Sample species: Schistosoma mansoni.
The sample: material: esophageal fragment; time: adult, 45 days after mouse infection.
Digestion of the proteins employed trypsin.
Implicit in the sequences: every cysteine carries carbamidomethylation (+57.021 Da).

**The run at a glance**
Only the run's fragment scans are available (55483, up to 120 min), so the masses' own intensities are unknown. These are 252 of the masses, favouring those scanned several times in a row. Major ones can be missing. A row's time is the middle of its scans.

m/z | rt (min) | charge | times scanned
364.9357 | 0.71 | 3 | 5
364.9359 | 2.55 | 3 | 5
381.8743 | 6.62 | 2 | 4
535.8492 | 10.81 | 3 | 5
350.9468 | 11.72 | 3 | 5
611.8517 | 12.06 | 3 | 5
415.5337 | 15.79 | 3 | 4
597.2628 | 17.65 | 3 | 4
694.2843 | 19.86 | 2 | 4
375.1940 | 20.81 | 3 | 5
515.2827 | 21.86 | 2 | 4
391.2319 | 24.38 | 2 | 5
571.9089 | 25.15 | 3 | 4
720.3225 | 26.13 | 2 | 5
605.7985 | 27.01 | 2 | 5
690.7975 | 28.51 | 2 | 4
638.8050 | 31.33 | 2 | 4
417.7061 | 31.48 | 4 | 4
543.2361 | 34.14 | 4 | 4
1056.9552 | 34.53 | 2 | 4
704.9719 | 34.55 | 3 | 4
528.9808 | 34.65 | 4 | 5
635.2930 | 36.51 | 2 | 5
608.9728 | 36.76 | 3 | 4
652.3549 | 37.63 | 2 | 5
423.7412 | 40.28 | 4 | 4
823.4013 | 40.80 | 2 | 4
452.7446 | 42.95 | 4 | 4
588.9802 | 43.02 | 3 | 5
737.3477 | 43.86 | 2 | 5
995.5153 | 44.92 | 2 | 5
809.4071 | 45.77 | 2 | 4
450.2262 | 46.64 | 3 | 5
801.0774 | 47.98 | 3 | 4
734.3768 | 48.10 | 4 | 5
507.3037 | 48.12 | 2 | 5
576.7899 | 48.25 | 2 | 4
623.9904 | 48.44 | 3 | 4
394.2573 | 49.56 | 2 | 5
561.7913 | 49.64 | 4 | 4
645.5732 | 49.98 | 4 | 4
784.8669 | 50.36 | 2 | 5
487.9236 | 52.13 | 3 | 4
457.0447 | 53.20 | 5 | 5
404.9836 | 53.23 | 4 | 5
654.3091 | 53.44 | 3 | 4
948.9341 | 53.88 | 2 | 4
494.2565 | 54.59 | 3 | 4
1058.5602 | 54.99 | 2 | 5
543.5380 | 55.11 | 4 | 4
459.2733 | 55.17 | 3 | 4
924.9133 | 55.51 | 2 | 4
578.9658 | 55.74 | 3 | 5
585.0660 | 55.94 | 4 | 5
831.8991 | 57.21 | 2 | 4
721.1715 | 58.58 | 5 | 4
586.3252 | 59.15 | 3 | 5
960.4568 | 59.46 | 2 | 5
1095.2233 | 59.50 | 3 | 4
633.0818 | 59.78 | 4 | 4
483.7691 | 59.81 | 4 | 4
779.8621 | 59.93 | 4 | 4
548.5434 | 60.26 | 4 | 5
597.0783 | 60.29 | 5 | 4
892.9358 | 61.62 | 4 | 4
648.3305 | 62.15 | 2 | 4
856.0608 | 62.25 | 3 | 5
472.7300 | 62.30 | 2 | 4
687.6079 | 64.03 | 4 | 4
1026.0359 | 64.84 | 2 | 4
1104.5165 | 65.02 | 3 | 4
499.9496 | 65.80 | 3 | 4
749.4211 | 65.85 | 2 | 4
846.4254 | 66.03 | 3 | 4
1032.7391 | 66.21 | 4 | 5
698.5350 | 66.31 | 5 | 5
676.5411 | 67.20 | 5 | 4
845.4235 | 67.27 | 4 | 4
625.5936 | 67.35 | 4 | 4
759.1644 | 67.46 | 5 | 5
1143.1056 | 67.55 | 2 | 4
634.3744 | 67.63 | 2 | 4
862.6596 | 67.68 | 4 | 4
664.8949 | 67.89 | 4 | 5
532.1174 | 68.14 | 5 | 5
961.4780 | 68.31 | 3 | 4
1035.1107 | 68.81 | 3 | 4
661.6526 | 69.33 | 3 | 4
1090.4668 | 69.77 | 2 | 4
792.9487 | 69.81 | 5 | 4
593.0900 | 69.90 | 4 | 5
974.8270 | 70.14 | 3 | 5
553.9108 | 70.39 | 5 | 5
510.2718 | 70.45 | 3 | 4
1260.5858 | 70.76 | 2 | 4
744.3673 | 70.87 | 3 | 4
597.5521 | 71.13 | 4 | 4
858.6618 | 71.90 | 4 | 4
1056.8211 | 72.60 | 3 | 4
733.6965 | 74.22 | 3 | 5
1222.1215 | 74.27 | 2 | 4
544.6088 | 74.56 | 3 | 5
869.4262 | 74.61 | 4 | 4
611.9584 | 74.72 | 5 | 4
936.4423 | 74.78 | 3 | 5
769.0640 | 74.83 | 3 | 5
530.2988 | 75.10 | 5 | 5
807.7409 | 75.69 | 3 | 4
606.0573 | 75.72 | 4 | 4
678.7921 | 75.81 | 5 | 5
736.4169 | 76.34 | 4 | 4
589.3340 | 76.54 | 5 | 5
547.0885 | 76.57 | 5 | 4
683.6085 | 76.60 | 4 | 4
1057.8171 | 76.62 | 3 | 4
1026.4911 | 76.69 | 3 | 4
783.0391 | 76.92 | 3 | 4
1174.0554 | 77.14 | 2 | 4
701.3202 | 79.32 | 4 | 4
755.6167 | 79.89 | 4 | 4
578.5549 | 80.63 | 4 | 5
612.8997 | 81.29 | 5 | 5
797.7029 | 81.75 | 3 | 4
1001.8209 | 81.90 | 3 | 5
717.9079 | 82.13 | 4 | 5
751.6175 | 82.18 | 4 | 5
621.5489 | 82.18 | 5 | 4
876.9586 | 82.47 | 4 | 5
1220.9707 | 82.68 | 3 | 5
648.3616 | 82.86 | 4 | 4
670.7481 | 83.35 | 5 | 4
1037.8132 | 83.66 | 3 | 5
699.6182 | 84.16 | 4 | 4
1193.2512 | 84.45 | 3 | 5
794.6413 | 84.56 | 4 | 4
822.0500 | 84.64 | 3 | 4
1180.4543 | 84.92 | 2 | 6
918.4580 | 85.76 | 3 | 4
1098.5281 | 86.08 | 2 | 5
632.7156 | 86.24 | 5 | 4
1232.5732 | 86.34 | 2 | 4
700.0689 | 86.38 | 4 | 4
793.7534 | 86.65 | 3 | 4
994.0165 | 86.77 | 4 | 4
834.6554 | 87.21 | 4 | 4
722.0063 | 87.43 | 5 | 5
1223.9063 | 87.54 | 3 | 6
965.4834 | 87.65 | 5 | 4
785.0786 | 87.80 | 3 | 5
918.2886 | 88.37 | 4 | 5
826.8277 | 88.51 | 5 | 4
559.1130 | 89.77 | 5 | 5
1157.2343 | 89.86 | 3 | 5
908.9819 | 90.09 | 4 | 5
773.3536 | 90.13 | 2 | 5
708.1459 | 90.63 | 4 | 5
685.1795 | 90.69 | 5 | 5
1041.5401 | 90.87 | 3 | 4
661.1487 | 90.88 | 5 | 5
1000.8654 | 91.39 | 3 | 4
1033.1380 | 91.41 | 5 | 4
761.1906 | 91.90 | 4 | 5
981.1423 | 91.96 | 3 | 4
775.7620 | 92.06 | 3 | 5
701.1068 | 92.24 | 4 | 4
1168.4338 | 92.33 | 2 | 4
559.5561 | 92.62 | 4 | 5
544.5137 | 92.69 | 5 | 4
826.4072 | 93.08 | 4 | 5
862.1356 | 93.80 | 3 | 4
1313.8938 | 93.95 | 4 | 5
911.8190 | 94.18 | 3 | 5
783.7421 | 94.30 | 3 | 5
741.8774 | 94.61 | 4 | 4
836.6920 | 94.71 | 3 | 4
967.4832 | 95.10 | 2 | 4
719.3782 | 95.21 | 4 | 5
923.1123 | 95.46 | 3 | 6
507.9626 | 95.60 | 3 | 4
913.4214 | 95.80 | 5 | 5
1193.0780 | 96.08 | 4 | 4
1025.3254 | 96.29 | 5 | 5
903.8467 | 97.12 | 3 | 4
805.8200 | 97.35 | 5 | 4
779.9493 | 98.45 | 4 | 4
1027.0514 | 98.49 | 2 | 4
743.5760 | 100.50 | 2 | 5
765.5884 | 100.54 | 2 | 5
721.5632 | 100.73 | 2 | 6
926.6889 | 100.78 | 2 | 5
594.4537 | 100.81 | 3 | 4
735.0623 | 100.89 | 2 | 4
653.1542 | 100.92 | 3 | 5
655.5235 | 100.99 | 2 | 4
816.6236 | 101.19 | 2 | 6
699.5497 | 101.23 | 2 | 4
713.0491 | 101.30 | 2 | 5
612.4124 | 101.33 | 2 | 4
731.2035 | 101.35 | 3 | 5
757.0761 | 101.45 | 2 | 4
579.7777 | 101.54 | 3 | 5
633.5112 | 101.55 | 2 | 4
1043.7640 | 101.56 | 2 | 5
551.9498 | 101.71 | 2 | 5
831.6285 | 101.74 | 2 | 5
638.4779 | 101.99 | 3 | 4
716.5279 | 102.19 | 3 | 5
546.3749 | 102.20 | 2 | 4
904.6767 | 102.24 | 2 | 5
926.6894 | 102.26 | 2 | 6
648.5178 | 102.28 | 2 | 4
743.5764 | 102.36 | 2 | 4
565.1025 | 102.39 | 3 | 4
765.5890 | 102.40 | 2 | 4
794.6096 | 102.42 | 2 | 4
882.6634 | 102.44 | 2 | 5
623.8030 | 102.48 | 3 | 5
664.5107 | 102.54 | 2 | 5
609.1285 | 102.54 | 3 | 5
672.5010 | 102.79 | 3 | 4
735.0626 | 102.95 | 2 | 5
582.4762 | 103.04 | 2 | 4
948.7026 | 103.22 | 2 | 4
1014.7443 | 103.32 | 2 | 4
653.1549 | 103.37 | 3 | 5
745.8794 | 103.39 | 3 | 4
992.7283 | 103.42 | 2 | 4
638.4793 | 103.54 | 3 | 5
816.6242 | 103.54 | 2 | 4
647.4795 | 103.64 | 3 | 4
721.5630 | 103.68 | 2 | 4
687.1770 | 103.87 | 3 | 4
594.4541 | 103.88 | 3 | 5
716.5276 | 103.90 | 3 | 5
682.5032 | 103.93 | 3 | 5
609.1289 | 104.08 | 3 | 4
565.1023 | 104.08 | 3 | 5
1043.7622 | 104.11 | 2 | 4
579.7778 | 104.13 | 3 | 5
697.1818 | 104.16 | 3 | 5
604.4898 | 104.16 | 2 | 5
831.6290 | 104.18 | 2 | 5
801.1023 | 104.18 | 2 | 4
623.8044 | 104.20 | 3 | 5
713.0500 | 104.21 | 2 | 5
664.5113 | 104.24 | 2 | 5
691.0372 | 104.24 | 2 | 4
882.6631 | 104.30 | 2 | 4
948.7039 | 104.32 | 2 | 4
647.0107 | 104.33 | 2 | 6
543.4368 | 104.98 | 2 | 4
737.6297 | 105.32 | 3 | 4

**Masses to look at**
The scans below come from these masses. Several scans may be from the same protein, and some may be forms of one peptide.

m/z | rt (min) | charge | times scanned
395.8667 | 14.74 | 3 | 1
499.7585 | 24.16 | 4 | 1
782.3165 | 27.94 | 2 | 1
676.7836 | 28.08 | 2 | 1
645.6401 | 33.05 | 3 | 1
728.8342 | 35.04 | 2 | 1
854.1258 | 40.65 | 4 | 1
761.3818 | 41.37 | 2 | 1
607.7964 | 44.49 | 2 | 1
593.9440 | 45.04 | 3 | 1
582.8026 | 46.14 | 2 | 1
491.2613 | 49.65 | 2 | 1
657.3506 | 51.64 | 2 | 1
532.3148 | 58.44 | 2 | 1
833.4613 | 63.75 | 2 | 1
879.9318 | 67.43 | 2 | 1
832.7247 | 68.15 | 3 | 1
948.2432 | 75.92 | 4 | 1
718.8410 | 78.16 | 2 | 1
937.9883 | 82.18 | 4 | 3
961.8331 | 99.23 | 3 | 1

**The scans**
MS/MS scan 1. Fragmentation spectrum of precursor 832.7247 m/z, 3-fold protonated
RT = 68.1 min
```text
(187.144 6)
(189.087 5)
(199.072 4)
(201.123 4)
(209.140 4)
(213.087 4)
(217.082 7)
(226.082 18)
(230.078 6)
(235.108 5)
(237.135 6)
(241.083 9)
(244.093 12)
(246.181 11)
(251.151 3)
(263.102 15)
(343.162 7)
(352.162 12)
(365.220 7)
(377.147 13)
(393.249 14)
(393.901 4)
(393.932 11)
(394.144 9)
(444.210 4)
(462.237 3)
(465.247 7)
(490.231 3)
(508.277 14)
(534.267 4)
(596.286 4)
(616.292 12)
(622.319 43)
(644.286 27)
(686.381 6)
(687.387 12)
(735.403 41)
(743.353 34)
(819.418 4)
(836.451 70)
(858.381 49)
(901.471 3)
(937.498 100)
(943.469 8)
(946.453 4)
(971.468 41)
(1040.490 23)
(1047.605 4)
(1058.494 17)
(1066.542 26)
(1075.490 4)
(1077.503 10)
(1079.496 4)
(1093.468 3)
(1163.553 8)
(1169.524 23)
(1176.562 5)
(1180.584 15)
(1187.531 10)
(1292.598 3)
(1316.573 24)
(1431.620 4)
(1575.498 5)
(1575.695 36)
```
Candidate peptides:
- FDMIHVDLSEENETTLNDFVK | 99%
Source protein: ACT domain-containing protein (G4VMG8)
Ions assigned: int SE-CO = 189.09, int SE-H2O = 199.07, int LS = 201.12, int HV-CO = 209.14, int SE = 217.08, int EN-H2O = 226.08, int ND = 230.08, a2 = 235.11, int HV = 237.14, int EN = 244.09, y2 = 246.18, int IH = 251.15, b2 = 263.10, int LND = 343.16, int HVD = 352.16, int NDF = 377.15, y3 = 393.25, b3 = 394.14, int TLND = 444.21, int IHVD = 465.25, int LNDF = 490.23, y4 = 508.28, a5 = 616.29, y5 = 622.32, b5 = 644.29, y6 = 735.40, b6 = 743.35, y7-NH3 = 819.42, y7 = 836.45, b7 = 858.38, y8 = 937.50, a8 = 943.47, b8 = 971.47, b9-H2O = 1040.49, b9 = 1058.49, y9 = 1066.54, y10-NH3 = 1163.55, b10-H2O = 1169.52, y10 = 1180.58, b10 = 1187.53, y11-NH3 = 1292.60, b11 = 1316.57

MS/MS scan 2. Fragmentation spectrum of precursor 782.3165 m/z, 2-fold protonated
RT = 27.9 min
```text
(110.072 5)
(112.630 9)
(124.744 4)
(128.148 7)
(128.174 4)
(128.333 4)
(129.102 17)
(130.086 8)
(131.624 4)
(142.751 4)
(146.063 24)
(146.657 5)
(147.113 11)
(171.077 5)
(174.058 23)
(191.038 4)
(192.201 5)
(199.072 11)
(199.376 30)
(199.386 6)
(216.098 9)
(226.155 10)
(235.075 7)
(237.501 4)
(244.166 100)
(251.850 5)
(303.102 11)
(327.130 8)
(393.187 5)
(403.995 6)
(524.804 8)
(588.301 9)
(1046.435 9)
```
Candidate peptides:
- [Acetyl]-MESQDDNNTQDPK | 99%
Source protein: Dpy30-related (G4M195)
Ions assigned: y1-H2O = 129.10, y1-NH3 = 130.09, a1 = 146.06, y1 = 147.11, b1 = 174.06, int SQ = 216.10, y2-H2O = 226.16, y2 = 244.17, b2 = 303.10, y5 = 588.30, y9 = 1046.44

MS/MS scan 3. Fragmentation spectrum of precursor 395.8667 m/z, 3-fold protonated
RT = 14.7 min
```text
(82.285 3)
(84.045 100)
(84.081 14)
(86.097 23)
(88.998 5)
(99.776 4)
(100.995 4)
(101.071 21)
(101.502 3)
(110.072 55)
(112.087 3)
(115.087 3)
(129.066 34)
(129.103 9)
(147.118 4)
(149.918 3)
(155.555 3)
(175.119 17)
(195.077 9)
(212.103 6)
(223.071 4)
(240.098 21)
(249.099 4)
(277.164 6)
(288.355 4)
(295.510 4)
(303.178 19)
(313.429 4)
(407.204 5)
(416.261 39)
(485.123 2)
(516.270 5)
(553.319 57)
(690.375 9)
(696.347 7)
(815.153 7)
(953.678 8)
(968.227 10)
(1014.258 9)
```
Candidate peptides:
- [Gln->pyro-Glu]-QQQQHHIQR | 99%
Source protein: Anion exchange protein (G4VMR3)
Ions assigned: a1 = 84.05, immonium L/I = 86.10, immonium Q = 101.07, immonium H = 110.07, immonium R-NH3 = 112.09, y1 = 175.12, a2 = 212.10, b2-NH3 = 223.07, b2 = 240.10, y4(2+) = 277.16, y2 = 303.18, y3 = 416.26, int QHHI = 516.27, y4 = 553.32, y5 = 690.38

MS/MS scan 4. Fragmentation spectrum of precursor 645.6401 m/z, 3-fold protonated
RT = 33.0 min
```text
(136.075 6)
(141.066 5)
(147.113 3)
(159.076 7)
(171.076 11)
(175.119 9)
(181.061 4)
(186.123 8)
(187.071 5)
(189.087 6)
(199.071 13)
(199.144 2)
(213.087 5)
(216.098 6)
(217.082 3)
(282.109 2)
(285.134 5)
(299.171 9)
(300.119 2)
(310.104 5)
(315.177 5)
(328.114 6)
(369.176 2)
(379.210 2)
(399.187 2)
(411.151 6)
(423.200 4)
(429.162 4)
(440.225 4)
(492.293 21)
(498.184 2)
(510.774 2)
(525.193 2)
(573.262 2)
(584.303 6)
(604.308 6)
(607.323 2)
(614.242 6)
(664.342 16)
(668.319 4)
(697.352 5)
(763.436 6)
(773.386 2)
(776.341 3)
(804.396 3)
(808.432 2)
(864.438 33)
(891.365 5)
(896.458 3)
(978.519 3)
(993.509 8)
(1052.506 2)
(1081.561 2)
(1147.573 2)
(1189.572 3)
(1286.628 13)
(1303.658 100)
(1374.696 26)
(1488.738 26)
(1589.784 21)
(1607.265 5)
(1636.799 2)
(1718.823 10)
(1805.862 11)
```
Candidate peptides:
- ESETNAPGERPVYLGCR | 99%
Source protein: Anion exchange protein (G4VMR3)
Ions assigned: immonium Y = 136.08, int GE-CO = 159.08, y1 = 175.12, int GE = 187.07, a2 = 189.09, b2-H2O = 199.07, int TN = 216.10, b2 = 217.08, b3-H2O = 328.11, b4-H2O = 429.16, int PGER = 440.23, y8(2+) = 510.77, b6-H2O = 614.24, y5 = 668.32, y7 = 864.44, y10-NH3 = 1189.57, y11-NH3 = 1286.63, y11 = 1303.66, y12 = 1374.70, y13 = 1488.74, y14 = 1589.78, y15 = 1718.82, y16 = 1805.86

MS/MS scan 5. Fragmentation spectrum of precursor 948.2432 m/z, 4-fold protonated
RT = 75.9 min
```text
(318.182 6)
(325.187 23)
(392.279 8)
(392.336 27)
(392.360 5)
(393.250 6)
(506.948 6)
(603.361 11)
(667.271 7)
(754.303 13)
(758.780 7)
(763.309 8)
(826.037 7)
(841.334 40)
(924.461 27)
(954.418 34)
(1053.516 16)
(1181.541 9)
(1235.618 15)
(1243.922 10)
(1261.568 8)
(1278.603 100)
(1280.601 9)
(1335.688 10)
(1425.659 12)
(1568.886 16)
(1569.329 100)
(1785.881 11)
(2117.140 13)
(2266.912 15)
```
Candidate peptides:
- LVQELTAHDIDVHNVIVNQLLFPNLLSSCDASSK | 90%
Source protein: ATPase ASNA1 homolog (A0A3Q0KVB9)
Ions assigned: int PNL = 325.19, y6 = 667.27, y7 = 754.30, y8 = 841.33, y9 = 954.42, y11 = 1181.54, b11 = 1235.62, y12-NH3 = 1261.57, y12 = 1278.60, y24(2+) = 1335.69, y13 = 1425.66

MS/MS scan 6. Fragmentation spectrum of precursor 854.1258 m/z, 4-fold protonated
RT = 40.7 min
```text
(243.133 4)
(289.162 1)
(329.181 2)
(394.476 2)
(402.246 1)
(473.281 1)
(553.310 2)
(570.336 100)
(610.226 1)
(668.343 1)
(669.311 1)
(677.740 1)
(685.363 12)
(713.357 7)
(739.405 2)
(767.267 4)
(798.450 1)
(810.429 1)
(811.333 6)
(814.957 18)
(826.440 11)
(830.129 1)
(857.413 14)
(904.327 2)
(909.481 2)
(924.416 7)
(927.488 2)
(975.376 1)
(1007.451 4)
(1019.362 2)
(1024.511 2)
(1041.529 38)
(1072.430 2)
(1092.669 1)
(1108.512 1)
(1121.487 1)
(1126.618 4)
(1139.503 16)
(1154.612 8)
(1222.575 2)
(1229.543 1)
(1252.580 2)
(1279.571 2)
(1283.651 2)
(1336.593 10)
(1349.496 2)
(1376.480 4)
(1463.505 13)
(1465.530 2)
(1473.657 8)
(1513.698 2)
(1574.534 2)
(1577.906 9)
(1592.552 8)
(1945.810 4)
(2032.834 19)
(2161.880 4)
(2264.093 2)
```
Candidate peptides:
- S[Phospho]TGSRLELTNIESGGGADDHGGGGGGHGDDPALNR | 45%
- STGS[Phospho]RLELTNIESGGGADDHGGGGGGHGDDPALNR | 40%
- ST[Phospho]GSRLELTNIESGGGADDHGGGGGGHGDDPALNR | 15%
The site of the modification is ambiguous.
Source protein: Anion exchange protein (G4VMR3)
Ions assigned, taking the likeliest candidate: int LE = 243.13, y2 = 289.16, int LTN = 329.18, y3 = 402.25, y4 = 473.28, y5-NH3 = 553.31, y5 = 570.34, y6-NH3 = 668.34, y6 = 685.36, b7-H3PO4 = 713.36, b7 = 811.33, b8-H3PO4 = 826.44, y8 = 857.41, b8 = 924.42, b9-H3PO4 = 927.49, b9-H2O = 1007.45, b10-H3PO4 = 1041.53, y24-H2O(2+) = 1072.43, y11 = 1108.51, b10-H2O = 1121.49, b10 = 1139.50, b11-H3PO4 = 1154.61, b11 = 1252.58, y14 = 1279.57, b12-H3PO4 = 1283.65, y15 = 1336.59, y16 = 1473.66, y22 = 1945.81, y23 = 2032.83, y24 = 2161.88

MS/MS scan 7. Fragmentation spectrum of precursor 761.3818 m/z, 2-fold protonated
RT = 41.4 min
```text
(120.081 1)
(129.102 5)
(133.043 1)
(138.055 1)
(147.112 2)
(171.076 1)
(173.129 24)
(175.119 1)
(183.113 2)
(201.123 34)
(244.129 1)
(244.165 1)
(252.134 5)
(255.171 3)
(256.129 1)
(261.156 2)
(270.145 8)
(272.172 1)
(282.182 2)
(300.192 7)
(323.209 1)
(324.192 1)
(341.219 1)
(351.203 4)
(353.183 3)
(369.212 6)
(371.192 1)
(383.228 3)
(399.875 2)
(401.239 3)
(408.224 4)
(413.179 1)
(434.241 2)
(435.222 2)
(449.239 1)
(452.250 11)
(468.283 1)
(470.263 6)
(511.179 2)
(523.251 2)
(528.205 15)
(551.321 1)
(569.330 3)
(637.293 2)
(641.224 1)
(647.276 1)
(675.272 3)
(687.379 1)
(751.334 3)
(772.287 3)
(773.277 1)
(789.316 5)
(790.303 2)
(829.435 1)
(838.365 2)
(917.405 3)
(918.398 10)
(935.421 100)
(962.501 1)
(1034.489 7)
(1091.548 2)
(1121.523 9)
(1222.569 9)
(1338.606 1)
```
Candidate peptides:
- SLVTSVPSNNDFNK | 99%
Source protein: Anion exchange protein (G4VMR3)
Ions assigned: immonium F = 120.08, y1-H2O = 129.10, y1 = 147.11, a2 = 173.13, b2-H2O = 183.11, b2 = 201.12, y2-NH3 = 244.13, y2 = 261.16, b3-H2O = 282.18, b3 = 300.19, int SVPS = 371.19, b4-H2O = 383.23, b4 = 401.24, y3 = 408.22, int PSNN = 413.18, b5-H2O = 470.26, y4 = 523.25, int PSNND = 528.21, b6-H2O = 569.33, y5 = 637.29, int PSNNDF = 675.27, y6 = 751.33, y7 = 838.37, y8-H2O = 917.41, y8-NH3 = 918.40, y8 = 935.42, y9 = 1034.49, y10 = 1121.52, y11 = 1222.57

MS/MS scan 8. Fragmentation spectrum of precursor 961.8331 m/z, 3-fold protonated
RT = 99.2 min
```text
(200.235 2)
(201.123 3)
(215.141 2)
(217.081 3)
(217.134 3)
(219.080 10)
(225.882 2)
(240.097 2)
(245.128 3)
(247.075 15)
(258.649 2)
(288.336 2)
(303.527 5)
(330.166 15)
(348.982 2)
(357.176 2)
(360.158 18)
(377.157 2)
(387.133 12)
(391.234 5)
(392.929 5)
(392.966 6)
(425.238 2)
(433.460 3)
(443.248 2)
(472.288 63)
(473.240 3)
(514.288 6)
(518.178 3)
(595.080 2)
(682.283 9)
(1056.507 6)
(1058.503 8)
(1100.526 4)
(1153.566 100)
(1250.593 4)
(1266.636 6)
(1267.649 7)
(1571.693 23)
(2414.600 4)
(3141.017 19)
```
Candidate peptides:
- TDLLAGLDEFLSAATVLPPGEWDPSIR | 90%
Source protein: Anion exchange protein (G4VMR3)
Ions assigned: int LS = 201.12, b2 = 217.08, b3 = 330.17, int AGLD = 357.18, b4-H2O = 425.24, b4 = 443.25, y4 = 472.29, b5 = 514.29, int PPGEWD = 682.28, y9 = 1056.51, y10 = 1153.57, y11 = 1266.64, y11 13C = 1267.65

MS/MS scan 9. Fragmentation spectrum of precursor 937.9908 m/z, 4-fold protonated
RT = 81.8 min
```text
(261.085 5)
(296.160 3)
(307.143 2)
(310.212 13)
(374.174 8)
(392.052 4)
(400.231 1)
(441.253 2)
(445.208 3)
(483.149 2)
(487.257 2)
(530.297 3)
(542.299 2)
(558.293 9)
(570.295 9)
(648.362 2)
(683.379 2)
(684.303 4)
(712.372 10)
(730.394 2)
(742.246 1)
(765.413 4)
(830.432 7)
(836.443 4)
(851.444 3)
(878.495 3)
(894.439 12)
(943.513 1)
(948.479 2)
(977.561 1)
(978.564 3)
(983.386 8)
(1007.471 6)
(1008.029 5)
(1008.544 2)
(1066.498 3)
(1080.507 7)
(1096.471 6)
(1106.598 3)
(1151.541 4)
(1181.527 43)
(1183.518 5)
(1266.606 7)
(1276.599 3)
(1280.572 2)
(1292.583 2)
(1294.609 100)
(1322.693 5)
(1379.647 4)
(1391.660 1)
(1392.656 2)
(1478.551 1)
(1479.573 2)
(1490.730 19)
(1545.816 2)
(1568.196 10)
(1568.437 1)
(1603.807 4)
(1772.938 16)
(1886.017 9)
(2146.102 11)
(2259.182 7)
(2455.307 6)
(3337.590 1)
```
Candidate peptides:
- VVIQCVHDDDIPVLMEIINSYGGSLIRPQSPQR | 90%
Source protein: ACT domain-containing protein (G4VMG8)
Ions assigned: int IPV = 310.21, int LME = 374.17, y3 = 400.23, int PVLM = 441.25, int HDDD = 483.15, y4 = 487.26, int PVLME = 570.30, y12(2+) = 648.36, int PVLMEI = 683.38, y6 = 712.37, y15(2+) = 830.43, b7 = 836.44, y7-NH3 = 851.44, y17(2+) = 943.51, y18(2+) = 1008.03, b9 = 1066.50, b10 = 1181.53, a11 = 1266.61, b11-H2O = 1276.60, b11 = 1294.61, b12 = 1391.66, b12 13C = 1392.66, b13 = 1490.73, y14 = 1545.82, b14 = 1603.81, y16 = 1772.94, y17 = 1886.02, y19 = 2146.10, y20 = 2259.18, y22 = 2455.31
Probably mixed in: APEFIPPLIESQIVEAGEPITFECK [z=3] - y2 = 307.14, b4 = 445.21, b5 = 558.29, y5 = 684.30, y7 = 894.44, b9 = 978.56, y9 = 1080.51, y10 = 1151.54, y11 = 1280.57, b12 = 1322.69, y12 = 1379.65

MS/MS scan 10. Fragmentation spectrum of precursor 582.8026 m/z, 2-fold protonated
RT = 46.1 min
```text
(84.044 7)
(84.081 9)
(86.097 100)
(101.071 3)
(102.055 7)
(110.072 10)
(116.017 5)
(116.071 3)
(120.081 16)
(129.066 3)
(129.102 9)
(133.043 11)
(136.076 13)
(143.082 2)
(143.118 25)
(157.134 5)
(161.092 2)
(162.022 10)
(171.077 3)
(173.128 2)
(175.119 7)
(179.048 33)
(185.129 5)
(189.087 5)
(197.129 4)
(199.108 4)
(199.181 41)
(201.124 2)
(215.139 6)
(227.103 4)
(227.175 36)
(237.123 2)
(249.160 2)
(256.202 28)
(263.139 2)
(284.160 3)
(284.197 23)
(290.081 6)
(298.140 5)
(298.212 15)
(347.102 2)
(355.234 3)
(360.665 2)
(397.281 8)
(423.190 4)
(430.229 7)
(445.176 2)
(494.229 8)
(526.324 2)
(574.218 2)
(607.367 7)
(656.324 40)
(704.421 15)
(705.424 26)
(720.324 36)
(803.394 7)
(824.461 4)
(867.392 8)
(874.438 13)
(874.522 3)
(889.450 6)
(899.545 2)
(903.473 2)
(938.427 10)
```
Candidate peptides:
- LLAFPEAM[Oxidation]EK | 99%
Source protein: ATPase ASNA1 homolog (A0A3Q0KVB9)
Ions assigned: immonium E-H2O = 84.04, immonium K-NH3 = 84.08, immonium L/I = 86.10, immonium E = 102.06, immonium F = 120.08, y1-H2O = 129.10, int LA-CO = 157.13, int LA = 185.13, int PE-CO = 199.11, a2 = 199.18, int PE = 227.10, b2 = 227.18, int PEA = 298.14, b3 = 298.21, y6(2+) = 360.67, y3 = 423.19, y4-CH4SO = 430.23, int PEAM[Oxidation] = 445.18, y4 = 494.23, int PEAM[Oxidation]E = 574.22, y6-CH4SO = 656.32, y6 = 720.32, y7-CH4SO = 803.39, y7 = 867.39, b8 = 889.45, y8 = 938.43

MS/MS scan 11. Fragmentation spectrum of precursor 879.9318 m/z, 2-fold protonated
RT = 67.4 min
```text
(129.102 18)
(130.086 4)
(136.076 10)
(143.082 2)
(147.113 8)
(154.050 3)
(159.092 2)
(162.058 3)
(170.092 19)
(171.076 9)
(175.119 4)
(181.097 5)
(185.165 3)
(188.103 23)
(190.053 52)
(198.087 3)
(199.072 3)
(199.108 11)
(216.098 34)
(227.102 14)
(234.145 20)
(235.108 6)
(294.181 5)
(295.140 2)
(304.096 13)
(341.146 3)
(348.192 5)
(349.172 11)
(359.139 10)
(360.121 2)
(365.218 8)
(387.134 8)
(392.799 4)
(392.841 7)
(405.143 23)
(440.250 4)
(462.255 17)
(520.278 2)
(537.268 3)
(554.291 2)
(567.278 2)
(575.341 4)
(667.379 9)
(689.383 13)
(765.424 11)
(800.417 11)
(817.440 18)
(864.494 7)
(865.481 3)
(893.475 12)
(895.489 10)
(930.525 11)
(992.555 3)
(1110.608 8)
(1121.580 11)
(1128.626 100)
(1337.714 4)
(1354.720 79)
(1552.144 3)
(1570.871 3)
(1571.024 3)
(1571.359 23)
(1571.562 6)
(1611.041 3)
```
Candidate peptides:
- [Acetyl]-M[Oxidation]NTPEPTIQNILDSK | 99%
Source protein: ATPase ASNA1 homolog (A0A3Q0KVB9)
Ions assigned: y1-H2O = 129.10, y1-NH3 = 130.09, y1 = 147.11, a1 = 162.06, int TP-H2O = 181.10, int NT-CO = 188.10, b1 = 190.05, int NT-H2O = 198.09, int TP = 199.11, int NT = 216.10, int PE = 227.10, y2 = 234.15, b2 = 304.10, b3-CH4SO = 341.15, y3 = 349.17, b3-H2O = 387.13, b3 = 405.14, int PTIQ = 440.25, y4 = 462.26, int PTIQN = 554.29, y5 = 575.34, int PTIQNI = 667.38, y6 = 689.38, y7-NH3 = 800.42, y7 = 817.44, y8 = 930.53, y10-H2O = 1110.61, y10 = 1128.63, y12 = 1354.72
Probably mixed in: AYILQLNKEEEEANQVYQSVIR [z=3] - y1 = 175.12, b2 = 235.11, b3 = 348.19, y6 = 765.42, y7 = 864.49, y8 = 992.56

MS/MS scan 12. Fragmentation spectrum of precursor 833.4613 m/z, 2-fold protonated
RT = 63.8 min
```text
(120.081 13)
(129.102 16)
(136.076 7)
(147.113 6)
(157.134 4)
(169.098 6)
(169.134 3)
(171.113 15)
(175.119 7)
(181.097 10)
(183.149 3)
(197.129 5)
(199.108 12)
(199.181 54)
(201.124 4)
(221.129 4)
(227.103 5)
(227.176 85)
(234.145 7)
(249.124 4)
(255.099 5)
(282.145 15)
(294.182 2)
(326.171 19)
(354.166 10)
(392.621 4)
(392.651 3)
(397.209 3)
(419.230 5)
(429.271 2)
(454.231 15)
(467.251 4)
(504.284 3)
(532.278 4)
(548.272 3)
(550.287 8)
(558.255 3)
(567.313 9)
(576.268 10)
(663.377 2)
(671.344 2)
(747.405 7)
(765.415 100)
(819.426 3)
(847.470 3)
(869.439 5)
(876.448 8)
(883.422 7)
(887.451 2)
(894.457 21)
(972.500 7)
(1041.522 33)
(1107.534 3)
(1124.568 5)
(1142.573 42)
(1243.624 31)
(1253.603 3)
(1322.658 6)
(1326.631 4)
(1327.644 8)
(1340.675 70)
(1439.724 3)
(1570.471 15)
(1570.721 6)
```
Candidate peptides:
- LLVPTTFEPTLGYSK | 99%
Source protein: Anion exchange protein (G4VMR3)
Ions assigned: immonium F = 120.08, y1-H2O = 129.10, immonium Y = 136.08, y1 = 147.11, int VP-CO = 169.13, int LG = 171.11, int PT-H2O = 181.10, int VP = 197.13, int PT = 199.11, a2 = 199.18, int TF-CO = 221.13, int EP = 227.10, b2 = 227.18, y2 = 234.15, int TF = 249.12, y3 = 397.21, y4 = 454.23, int PTLGY = 532.28, y5-NH3 = 550.29, y5 = 567.31, int PTTFE = 576.27, y7-H2O = 747.41, y7 = 765.42, y8-H2O = 876.45, y8 = 894.46, y9 = 1041.52, y10-H2O = 1124.57, y10 = 1142.57, y11 = 1243.62, y12-H2O = 1322.66, y12 = 1340.68

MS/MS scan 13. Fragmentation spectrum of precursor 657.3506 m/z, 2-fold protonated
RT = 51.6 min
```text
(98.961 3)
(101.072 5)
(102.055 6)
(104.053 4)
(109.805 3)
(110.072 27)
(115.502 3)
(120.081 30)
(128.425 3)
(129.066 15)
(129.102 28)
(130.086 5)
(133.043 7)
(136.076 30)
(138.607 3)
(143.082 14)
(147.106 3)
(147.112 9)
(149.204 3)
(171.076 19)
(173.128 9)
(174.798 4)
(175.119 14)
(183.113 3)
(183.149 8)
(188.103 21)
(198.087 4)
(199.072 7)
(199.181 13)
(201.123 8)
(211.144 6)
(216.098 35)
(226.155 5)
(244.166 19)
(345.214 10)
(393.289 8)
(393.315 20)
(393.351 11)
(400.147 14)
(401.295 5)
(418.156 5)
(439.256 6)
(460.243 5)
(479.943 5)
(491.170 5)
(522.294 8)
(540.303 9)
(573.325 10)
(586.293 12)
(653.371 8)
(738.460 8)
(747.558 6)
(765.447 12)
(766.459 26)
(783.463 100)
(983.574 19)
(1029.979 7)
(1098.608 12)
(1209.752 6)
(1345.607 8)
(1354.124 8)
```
Candidate peptides:
- NTDSLPLLDTPK | 99%
Source protein: Anion exchange protein (G4VMR3)
Ions assigned: y1-H2O = 129.10, y1-NH3 = 130.09, y1 = 147.11, a2 = 188.10, b2-H2O = 198.09, b2-NH3 = 199.07, b2 = 216.10, y2-H2O = 226.16, y2 = 244.17, y3 = 345.21, b4-H2O = 400.15, b4 = 418.16, int PLLD = 439.26, y4 = 460.24, int PLLDT = 540.30, y5 = 573.33, y7-H2O = 765.45, y7 = 783.46, y9 = 983.57, y10 = 1098.61

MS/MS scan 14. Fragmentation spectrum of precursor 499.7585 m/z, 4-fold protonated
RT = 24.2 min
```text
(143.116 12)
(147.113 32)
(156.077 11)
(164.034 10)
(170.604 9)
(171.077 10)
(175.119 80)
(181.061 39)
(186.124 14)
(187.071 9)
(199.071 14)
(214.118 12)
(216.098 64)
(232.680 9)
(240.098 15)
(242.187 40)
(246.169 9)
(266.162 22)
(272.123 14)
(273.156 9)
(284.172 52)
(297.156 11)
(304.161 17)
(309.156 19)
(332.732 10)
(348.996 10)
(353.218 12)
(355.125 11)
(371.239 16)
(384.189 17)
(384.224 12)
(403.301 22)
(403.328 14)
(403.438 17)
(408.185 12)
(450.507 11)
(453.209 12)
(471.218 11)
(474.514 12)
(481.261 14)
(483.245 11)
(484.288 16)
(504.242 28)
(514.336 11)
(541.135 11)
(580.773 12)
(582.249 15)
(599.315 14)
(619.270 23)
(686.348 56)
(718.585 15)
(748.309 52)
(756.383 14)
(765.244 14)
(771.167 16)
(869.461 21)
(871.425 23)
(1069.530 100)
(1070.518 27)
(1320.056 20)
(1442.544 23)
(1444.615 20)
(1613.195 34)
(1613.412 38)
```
Candidate peptides:
- SQQADGVIKPTGQSDSIHK | 90%
Source protein: Anion exchange protein (G4VMR3)
Ions assigned: y1 = 147.11, b2-NH3 = 199.07, b2 = 216.10, y2-H2O = 266.16, int DGV = 272.12, y2 = 284.17, int PTGQ = 384.19, int KPTG = 384.22, int DSIH = 453.21, int PTGQS = 471.22, y4 = 484.29, y5 = 599.32, y6 = 686.35, y8 = 871.43, y10 = 1069.53

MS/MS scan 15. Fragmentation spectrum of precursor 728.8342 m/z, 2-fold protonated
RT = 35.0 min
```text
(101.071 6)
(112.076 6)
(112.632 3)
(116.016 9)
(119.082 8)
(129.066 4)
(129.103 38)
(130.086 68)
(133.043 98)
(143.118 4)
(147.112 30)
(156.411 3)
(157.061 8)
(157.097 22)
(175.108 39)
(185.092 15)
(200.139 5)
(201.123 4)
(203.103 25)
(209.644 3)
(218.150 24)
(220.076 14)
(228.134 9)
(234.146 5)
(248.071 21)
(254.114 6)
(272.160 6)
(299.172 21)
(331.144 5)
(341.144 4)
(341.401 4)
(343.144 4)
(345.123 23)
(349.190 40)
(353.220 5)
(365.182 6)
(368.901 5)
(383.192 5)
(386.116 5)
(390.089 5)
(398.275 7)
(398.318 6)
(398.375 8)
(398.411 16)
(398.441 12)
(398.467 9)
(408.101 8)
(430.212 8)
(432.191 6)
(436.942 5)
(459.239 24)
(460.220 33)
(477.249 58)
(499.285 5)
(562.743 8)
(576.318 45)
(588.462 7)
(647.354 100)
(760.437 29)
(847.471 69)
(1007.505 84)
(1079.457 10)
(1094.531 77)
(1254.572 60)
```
Candidate peptides:
- TTCSCSIAVQMAK | 99%
Source protein: ATPase ASNA1 homolog (A0A3Q0KVB9)
Ions assigned: immonium Q = 101.07, y1-H2O = 129.10, y1-NH3 = 130.09, immonium C(cam) = 133.04, y1 = 147.11, a2 = 175.11, b2-H2O = 185.09, y2-H2O = 200.14, y2-NH3 = 201.12, b2 = 203.10, y2 = 218.15, int CS-CO = 220.08, int VQ = 228.13, int CS = 248.07, int SIA = 272.16, int AVQ = 299.17, int QMA = 331.14, b3-H2O = 345.12, y3 = 349.19, int CSC-H2O = 390.09, int CSC = 408.10, int AVQM = 430.21, int CSIA = 432.19, y4-H2O = 459.24, y4-NH3 = 460.22, y4 = 477.25, y5 = 576.32, y6 = 647.35, y7 = 760.44, y8 = 847.47, y9 = 1007.51, y10 = 1094.53, y11 = 1254.57

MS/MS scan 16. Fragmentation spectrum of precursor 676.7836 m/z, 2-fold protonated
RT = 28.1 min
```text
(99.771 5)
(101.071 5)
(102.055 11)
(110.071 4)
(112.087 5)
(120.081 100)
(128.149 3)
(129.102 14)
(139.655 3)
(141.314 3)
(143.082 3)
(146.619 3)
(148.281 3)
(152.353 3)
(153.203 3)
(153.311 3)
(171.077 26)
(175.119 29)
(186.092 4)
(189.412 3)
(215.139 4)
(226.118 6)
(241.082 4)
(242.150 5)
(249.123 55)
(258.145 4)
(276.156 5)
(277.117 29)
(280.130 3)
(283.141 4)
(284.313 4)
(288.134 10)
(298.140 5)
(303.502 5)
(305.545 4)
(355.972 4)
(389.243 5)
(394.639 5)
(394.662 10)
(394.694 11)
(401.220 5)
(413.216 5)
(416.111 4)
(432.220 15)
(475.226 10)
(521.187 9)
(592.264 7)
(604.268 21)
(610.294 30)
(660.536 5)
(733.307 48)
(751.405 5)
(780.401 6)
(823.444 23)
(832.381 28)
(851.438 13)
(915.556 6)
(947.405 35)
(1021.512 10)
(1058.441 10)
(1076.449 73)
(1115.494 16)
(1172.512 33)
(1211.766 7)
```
Candidate peptides:
- FEEDVEENGER | 99%
Source protein: Anion exchange protein (G4VMR3)
Ions assigned: immonium E = 102.06, immonium R-NH3 = 112.09, immonium F = 120.08, y1 = 175.12, a2 = 249.12, b2 = 277.12, y4 = 475.23, b4 = 521.19, y5 = 604.27, y6 = 733.31, y7 = 832.38, y8 = 947.41, y9-H2O = 1058.44, y9 = 1076.45

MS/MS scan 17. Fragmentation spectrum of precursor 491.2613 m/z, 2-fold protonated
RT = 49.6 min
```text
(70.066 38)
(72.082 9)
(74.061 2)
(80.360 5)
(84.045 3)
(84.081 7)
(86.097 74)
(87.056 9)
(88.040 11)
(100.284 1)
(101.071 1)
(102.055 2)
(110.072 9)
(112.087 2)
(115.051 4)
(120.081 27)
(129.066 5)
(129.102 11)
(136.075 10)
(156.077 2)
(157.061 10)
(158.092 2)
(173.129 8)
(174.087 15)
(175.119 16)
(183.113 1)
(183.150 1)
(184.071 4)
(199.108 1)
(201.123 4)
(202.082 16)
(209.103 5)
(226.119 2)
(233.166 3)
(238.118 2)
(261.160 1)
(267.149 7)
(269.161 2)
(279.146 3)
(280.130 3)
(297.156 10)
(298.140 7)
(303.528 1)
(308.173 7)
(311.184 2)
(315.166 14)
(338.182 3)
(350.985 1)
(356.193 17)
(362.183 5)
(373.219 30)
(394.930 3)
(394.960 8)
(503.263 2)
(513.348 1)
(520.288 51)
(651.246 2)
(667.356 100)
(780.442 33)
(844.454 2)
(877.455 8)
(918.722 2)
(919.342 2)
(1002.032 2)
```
Candidate peptides:
- NSLFFPTR | 99%
Source protein: Anion exchange protein (G4VMR3)
Ions assigned: immonium P = 70.07, immonium T = 74.06, immonium L/I = 86.10, a1 = 87.06, immonium R-NH3 = 112.09, immonium F = 120.08, y1-NH3 = 158.09, int SL-CO = 173.13, a2 = 174.09, y1 = 175.12, int SL-H2O = 183.11, b2-H2O = 184.07, int PT = 199.11, int SL = 201.12, b2 = 202.08, int LF-CO = 233.17, int LF = 261.16, b3-H2O = 297.16, b3-NH3 = 298.14, b3 = 315.17, y3-NH3 = 356.19, y3 = 373.22, y4-NH3 = 503.26, y4 = 520.29, y5 = 667.36, y6 = 780.44

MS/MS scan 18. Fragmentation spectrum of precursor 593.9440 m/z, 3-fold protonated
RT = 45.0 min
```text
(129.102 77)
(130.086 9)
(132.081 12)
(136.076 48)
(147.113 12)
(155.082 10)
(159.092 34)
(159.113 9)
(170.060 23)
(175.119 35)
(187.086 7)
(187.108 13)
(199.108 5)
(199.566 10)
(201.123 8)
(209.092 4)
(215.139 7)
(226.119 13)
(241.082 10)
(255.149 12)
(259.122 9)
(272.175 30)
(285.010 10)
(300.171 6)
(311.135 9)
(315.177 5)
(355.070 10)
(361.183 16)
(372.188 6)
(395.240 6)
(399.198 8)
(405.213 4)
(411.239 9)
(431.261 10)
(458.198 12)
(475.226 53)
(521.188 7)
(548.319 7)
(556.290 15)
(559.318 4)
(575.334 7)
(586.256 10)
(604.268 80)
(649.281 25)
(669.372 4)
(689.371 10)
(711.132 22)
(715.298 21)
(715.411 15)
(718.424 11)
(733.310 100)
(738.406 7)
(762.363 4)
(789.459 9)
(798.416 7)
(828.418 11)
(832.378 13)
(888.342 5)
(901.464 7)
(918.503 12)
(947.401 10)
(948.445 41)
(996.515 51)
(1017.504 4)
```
Compared with scan 16, the neutral mass is about 427.26 Da heavier. The peaks in common include that scan's y1, y4, y5, y6, y7 and y8. Shifted by that mass: that scan's b4 to 948.45 (b7 here).
Candidate peptides:
- WIKFEEDVEENGER | 99%
Source protein: Anion exchange protein (G4VMR3)
Ions assigned: immonium W = 159.09, y1 = 175.12, a2 = 272.18, b2 = 300.17, y3 = 361.18, int KFE = 405.21, b3-NH3 = 411.24, y4-NH3 = 458.20, y4 = 475.23, int FEED = 521.19, b4 = 575.33, y5-H2O = 586.26, y5 = 604.27, y6-H2O = 715.30, y6 = 733.31, y7 = 832.38, y8 = 947.40, b7 = 948.45

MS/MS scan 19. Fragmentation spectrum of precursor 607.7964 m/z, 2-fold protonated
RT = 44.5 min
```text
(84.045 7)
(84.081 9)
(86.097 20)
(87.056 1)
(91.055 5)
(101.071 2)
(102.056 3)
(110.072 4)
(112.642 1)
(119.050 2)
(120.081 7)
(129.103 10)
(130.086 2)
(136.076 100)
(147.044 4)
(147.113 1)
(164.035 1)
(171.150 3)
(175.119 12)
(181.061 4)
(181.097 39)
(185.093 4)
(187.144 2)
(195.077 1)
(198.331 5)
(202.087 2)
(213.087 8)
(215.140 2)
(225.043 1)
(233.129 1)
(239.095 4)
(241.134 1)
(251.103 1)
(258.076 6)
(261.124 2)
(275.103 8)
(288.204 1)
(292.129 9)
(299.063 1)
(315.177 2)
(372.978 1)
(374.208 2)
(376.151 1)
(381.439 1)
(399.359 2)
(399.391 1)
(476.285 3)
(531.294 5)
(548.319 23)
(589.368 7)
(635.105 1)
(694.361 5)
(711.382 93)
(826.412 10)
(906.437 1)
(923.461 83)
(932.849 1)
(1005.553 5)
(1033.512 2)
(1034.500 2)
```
Candidate peptides:
- YQPDYPYLR | 99%
Source protein: Anion exchange protein (G4VMR3)
Ions assigned: immonium Q-NH3 = 84.05, immonium L/I = 86.10, immonium Q = 101.07, immonium Y = 136.08, y1 = 175.12, int PD-CO = 185.09, int PD = 213.09, int YP-CO = 233.13, int YP = 261.12, b2-NH3 = 275.10, y2 = 288.20, b2 = 292.13, int PYL = 374.21, int PDY = 376.15, y4-NH3 = 531.29, y4 = 548.32, y5-NH3 = 694.36, y5 = 711.38, y6 = 826.41, y7-NH3 = 906.44, y7 = 923.46, y8-H2O = 1033.51, y8-NH3 = 1034.50

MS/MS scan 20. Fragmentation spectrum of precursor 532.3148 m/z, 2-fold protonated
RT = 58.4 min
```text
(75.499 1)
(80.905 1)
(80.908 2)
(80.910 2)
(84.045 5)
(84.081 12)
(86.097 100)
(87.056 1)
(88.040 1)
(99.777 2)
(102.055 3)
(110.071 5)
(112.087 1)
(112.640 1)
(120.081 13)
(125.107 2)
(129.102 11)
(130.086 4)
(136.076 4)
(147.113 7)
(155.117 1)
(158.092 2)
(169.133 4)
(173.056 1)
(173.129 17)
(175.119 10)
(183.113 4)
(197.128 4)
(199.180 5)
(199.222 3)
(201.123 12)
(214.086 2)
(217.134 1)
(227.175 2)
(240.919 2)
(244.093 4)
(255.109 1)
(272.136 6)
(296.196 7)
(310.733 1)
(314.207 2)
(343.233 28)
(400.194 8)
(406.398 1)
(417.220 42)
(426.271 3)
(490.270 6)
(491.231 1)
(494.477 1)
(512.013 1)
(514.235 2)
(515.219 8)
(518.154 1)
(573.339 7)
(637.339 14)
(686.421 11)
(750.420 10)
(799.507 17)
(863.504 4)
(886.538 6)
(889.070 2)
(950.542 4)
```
Candidate peptides:
- LSLLFM[Oxidation]PVK | 99%
Source protein: Anion exchange protein (G4VMR3)
Ions assigned: immonium K-NH3 = 84.08, immonium L/I = 86.10, immonium F = 120.08, y1-H2O = 129.10, y1-NH3 = 130.09, y1 = 147.11, int PV-CO = 169.13, a2 = 173.13, b2-H2O = 183.11, int PV = 197.13, int LL-CO = 199.18, b2 = 201.12, int LL = 227.18, b3-H2O = 296.20, b3 = 314.21, y3 = 343.23, y4-CH4SO = 426.27, y4 = 490.27, int FM[Oxidation]PV = 491.23, y5-CH4SO = 573.34, y5 = 637.34, y6-CH4SO = 686.42, y6 = 750.42, y7-CH4SO = 799.51, y7 = 863.50, y8-CH4SO = 886.54, y8 = 950.54

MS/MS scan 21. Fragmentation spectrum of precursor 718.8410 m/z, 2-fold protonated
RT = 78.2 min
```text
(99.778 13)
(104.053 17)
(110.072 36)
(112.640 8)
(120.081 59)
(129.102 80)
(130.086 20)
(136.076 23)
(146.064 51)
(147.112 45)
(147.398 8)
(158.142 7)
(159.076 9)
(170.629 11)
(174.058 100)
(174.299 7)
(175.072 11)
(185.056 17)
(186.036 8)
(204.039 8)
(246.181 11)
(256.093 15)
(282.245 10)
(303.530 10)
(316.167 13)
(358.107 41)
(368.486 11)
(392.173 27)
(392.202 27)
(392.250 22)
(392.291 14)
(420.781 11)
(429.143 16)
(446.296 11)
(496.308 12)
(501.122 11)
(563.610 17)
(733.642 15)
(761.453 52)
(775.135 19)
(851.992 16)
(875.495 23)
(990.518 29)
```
Candidate peptides:
- [Acetyl]-MDSADNPFASLVK | 99%
Source protein: Ubiquitin conjugation factor E4 A (A0A3Q0KDX8)
Ions assigned: immonium M = 104.05, immonium F = 120.08, y1-H2O = 129.10, y1-NH3 = 130.09, a1 = 146.06, y1 = 147.11, int SA = 159.08, b1 = 174.06, y2 = 246.18, int PFA = 316.17, b3-H2O = 358.11, b4-H2O = 429.14, y4 = 446.30, y7 = 761.45, y8 = 875.50, y9 = 990.52

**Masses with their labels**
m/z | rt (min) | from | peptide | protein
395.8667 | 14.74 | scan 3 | [Gln->pyro-Glu]-QQQQHHIQR | Anion exchange protein (G4VMR3)
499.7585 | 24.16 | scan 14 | SQQADGVIKPTGQSDSIHK | Anion exchange protein (G4VMR3)
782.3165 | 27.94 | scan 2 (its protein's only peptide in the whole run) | [Acetyl]-MESQDDNNTQDPK | Dpy30-related (G4M195) (rests on one peptide)
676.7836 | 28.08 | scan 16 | FEEDVEENGER | Anion exchange protein (G4VMR3)
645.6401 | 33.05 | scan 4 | ESETNAPGERPVYLGCR | Anion exchange protein (G4VMR3)
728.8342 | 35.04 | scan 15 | TTCSCSIAVQMAK | ATPase ASNA1 homolog (A0A3Q0KVB9)
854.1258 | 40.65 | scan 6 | S[Phospho]TGSRLELTNIESGGGADDHGGGGGGHGDDPALNR (site uncertain) | Anion exchange protein (G4VMR3)
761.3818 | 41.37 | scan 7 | SLVTSVPSNNDFNK | Anion exchange protein (G4VMR3)
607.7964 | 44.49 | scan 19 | YQPDYPYLR | Anion exchange protein (G4VMR3)
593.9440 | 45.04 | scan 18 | WIKFEEDVEENGER | Anion exchange protein (G4VMR3)
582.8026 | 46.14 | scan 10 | LLAFPEAM[Oxidation]EK | ATPase ASNA1 homolog (A0A3Q0KVB9)
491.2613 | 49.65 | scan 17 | NSLFFPTR | Anion exchange protein (G4VMR3)
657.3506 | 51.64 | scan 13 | NTDSLPLLDTPK | Anion exchange protein (G4VMR3)
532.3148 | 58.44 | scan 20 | LSLLFM[Oxidation]PVK | Anion exchange protein (G4VMR3)
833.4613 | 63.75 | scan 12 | LLVPTTFEPTLGYSK | Anion exchange protein (G4VMR3)
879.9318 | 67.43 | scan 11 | [Acetyl]-M[Oxidation]NTPEPTIQNILDSK | ATPase ASNA1 homolog (A0A3Q0KVB9)
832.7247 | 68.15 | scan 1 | FDMIHVDLSEENETTLNDFVK | ACT domain-containing protein (G4VMG8)
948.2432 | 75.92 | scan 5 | LVQELTAHDIDVHNVIVNQLLFPNLLSSCDASSK | ATPase ASNA1 homolog (A0A3Q0KVB9)
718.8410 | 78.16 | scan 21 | [Acetyl]-MDSADNPFASLVK | Ubiquitin conjugation factor E4 A (A0A3Q0KDX8)
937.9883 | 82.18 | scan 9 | VVIQCVHDDDIPVLMEIINSYGGSLIRPQSPQR | ACT domain-containing protein (G4VMG8)
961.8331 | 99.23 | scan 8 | TDLLAGLDEFLSAATVLPPGEWDPSIR | Anion exchange protein (G4VMR3)

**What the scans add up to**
- Scans 1 and 9: 2 peptides of ACT domain-containing protein (G4VMG8). These scans cover residues 4-57 of its 71 residues.
- Scans 3, 4, 6, 7, 8, 12, 13, 14, 16, 17, 18, 19 and 20: 13 peptides of Anion exchange protein (G4VMR3). These scans cover residues 139-152, 405-431, 496-514, 522-556, 857-864, 895-909, 1002-1018, 1070-1087, 1162-1175, 1343-1354 and 1373-1381 of its 1382 residues.
- Scans 5, 10, 11 and 15: 4 peptides of ATPase ASNA1 homolog (A0A3Q0KVB9). These scans cover residues 1-15, 31-43, 158-167 and 243-276 of its 342 residues.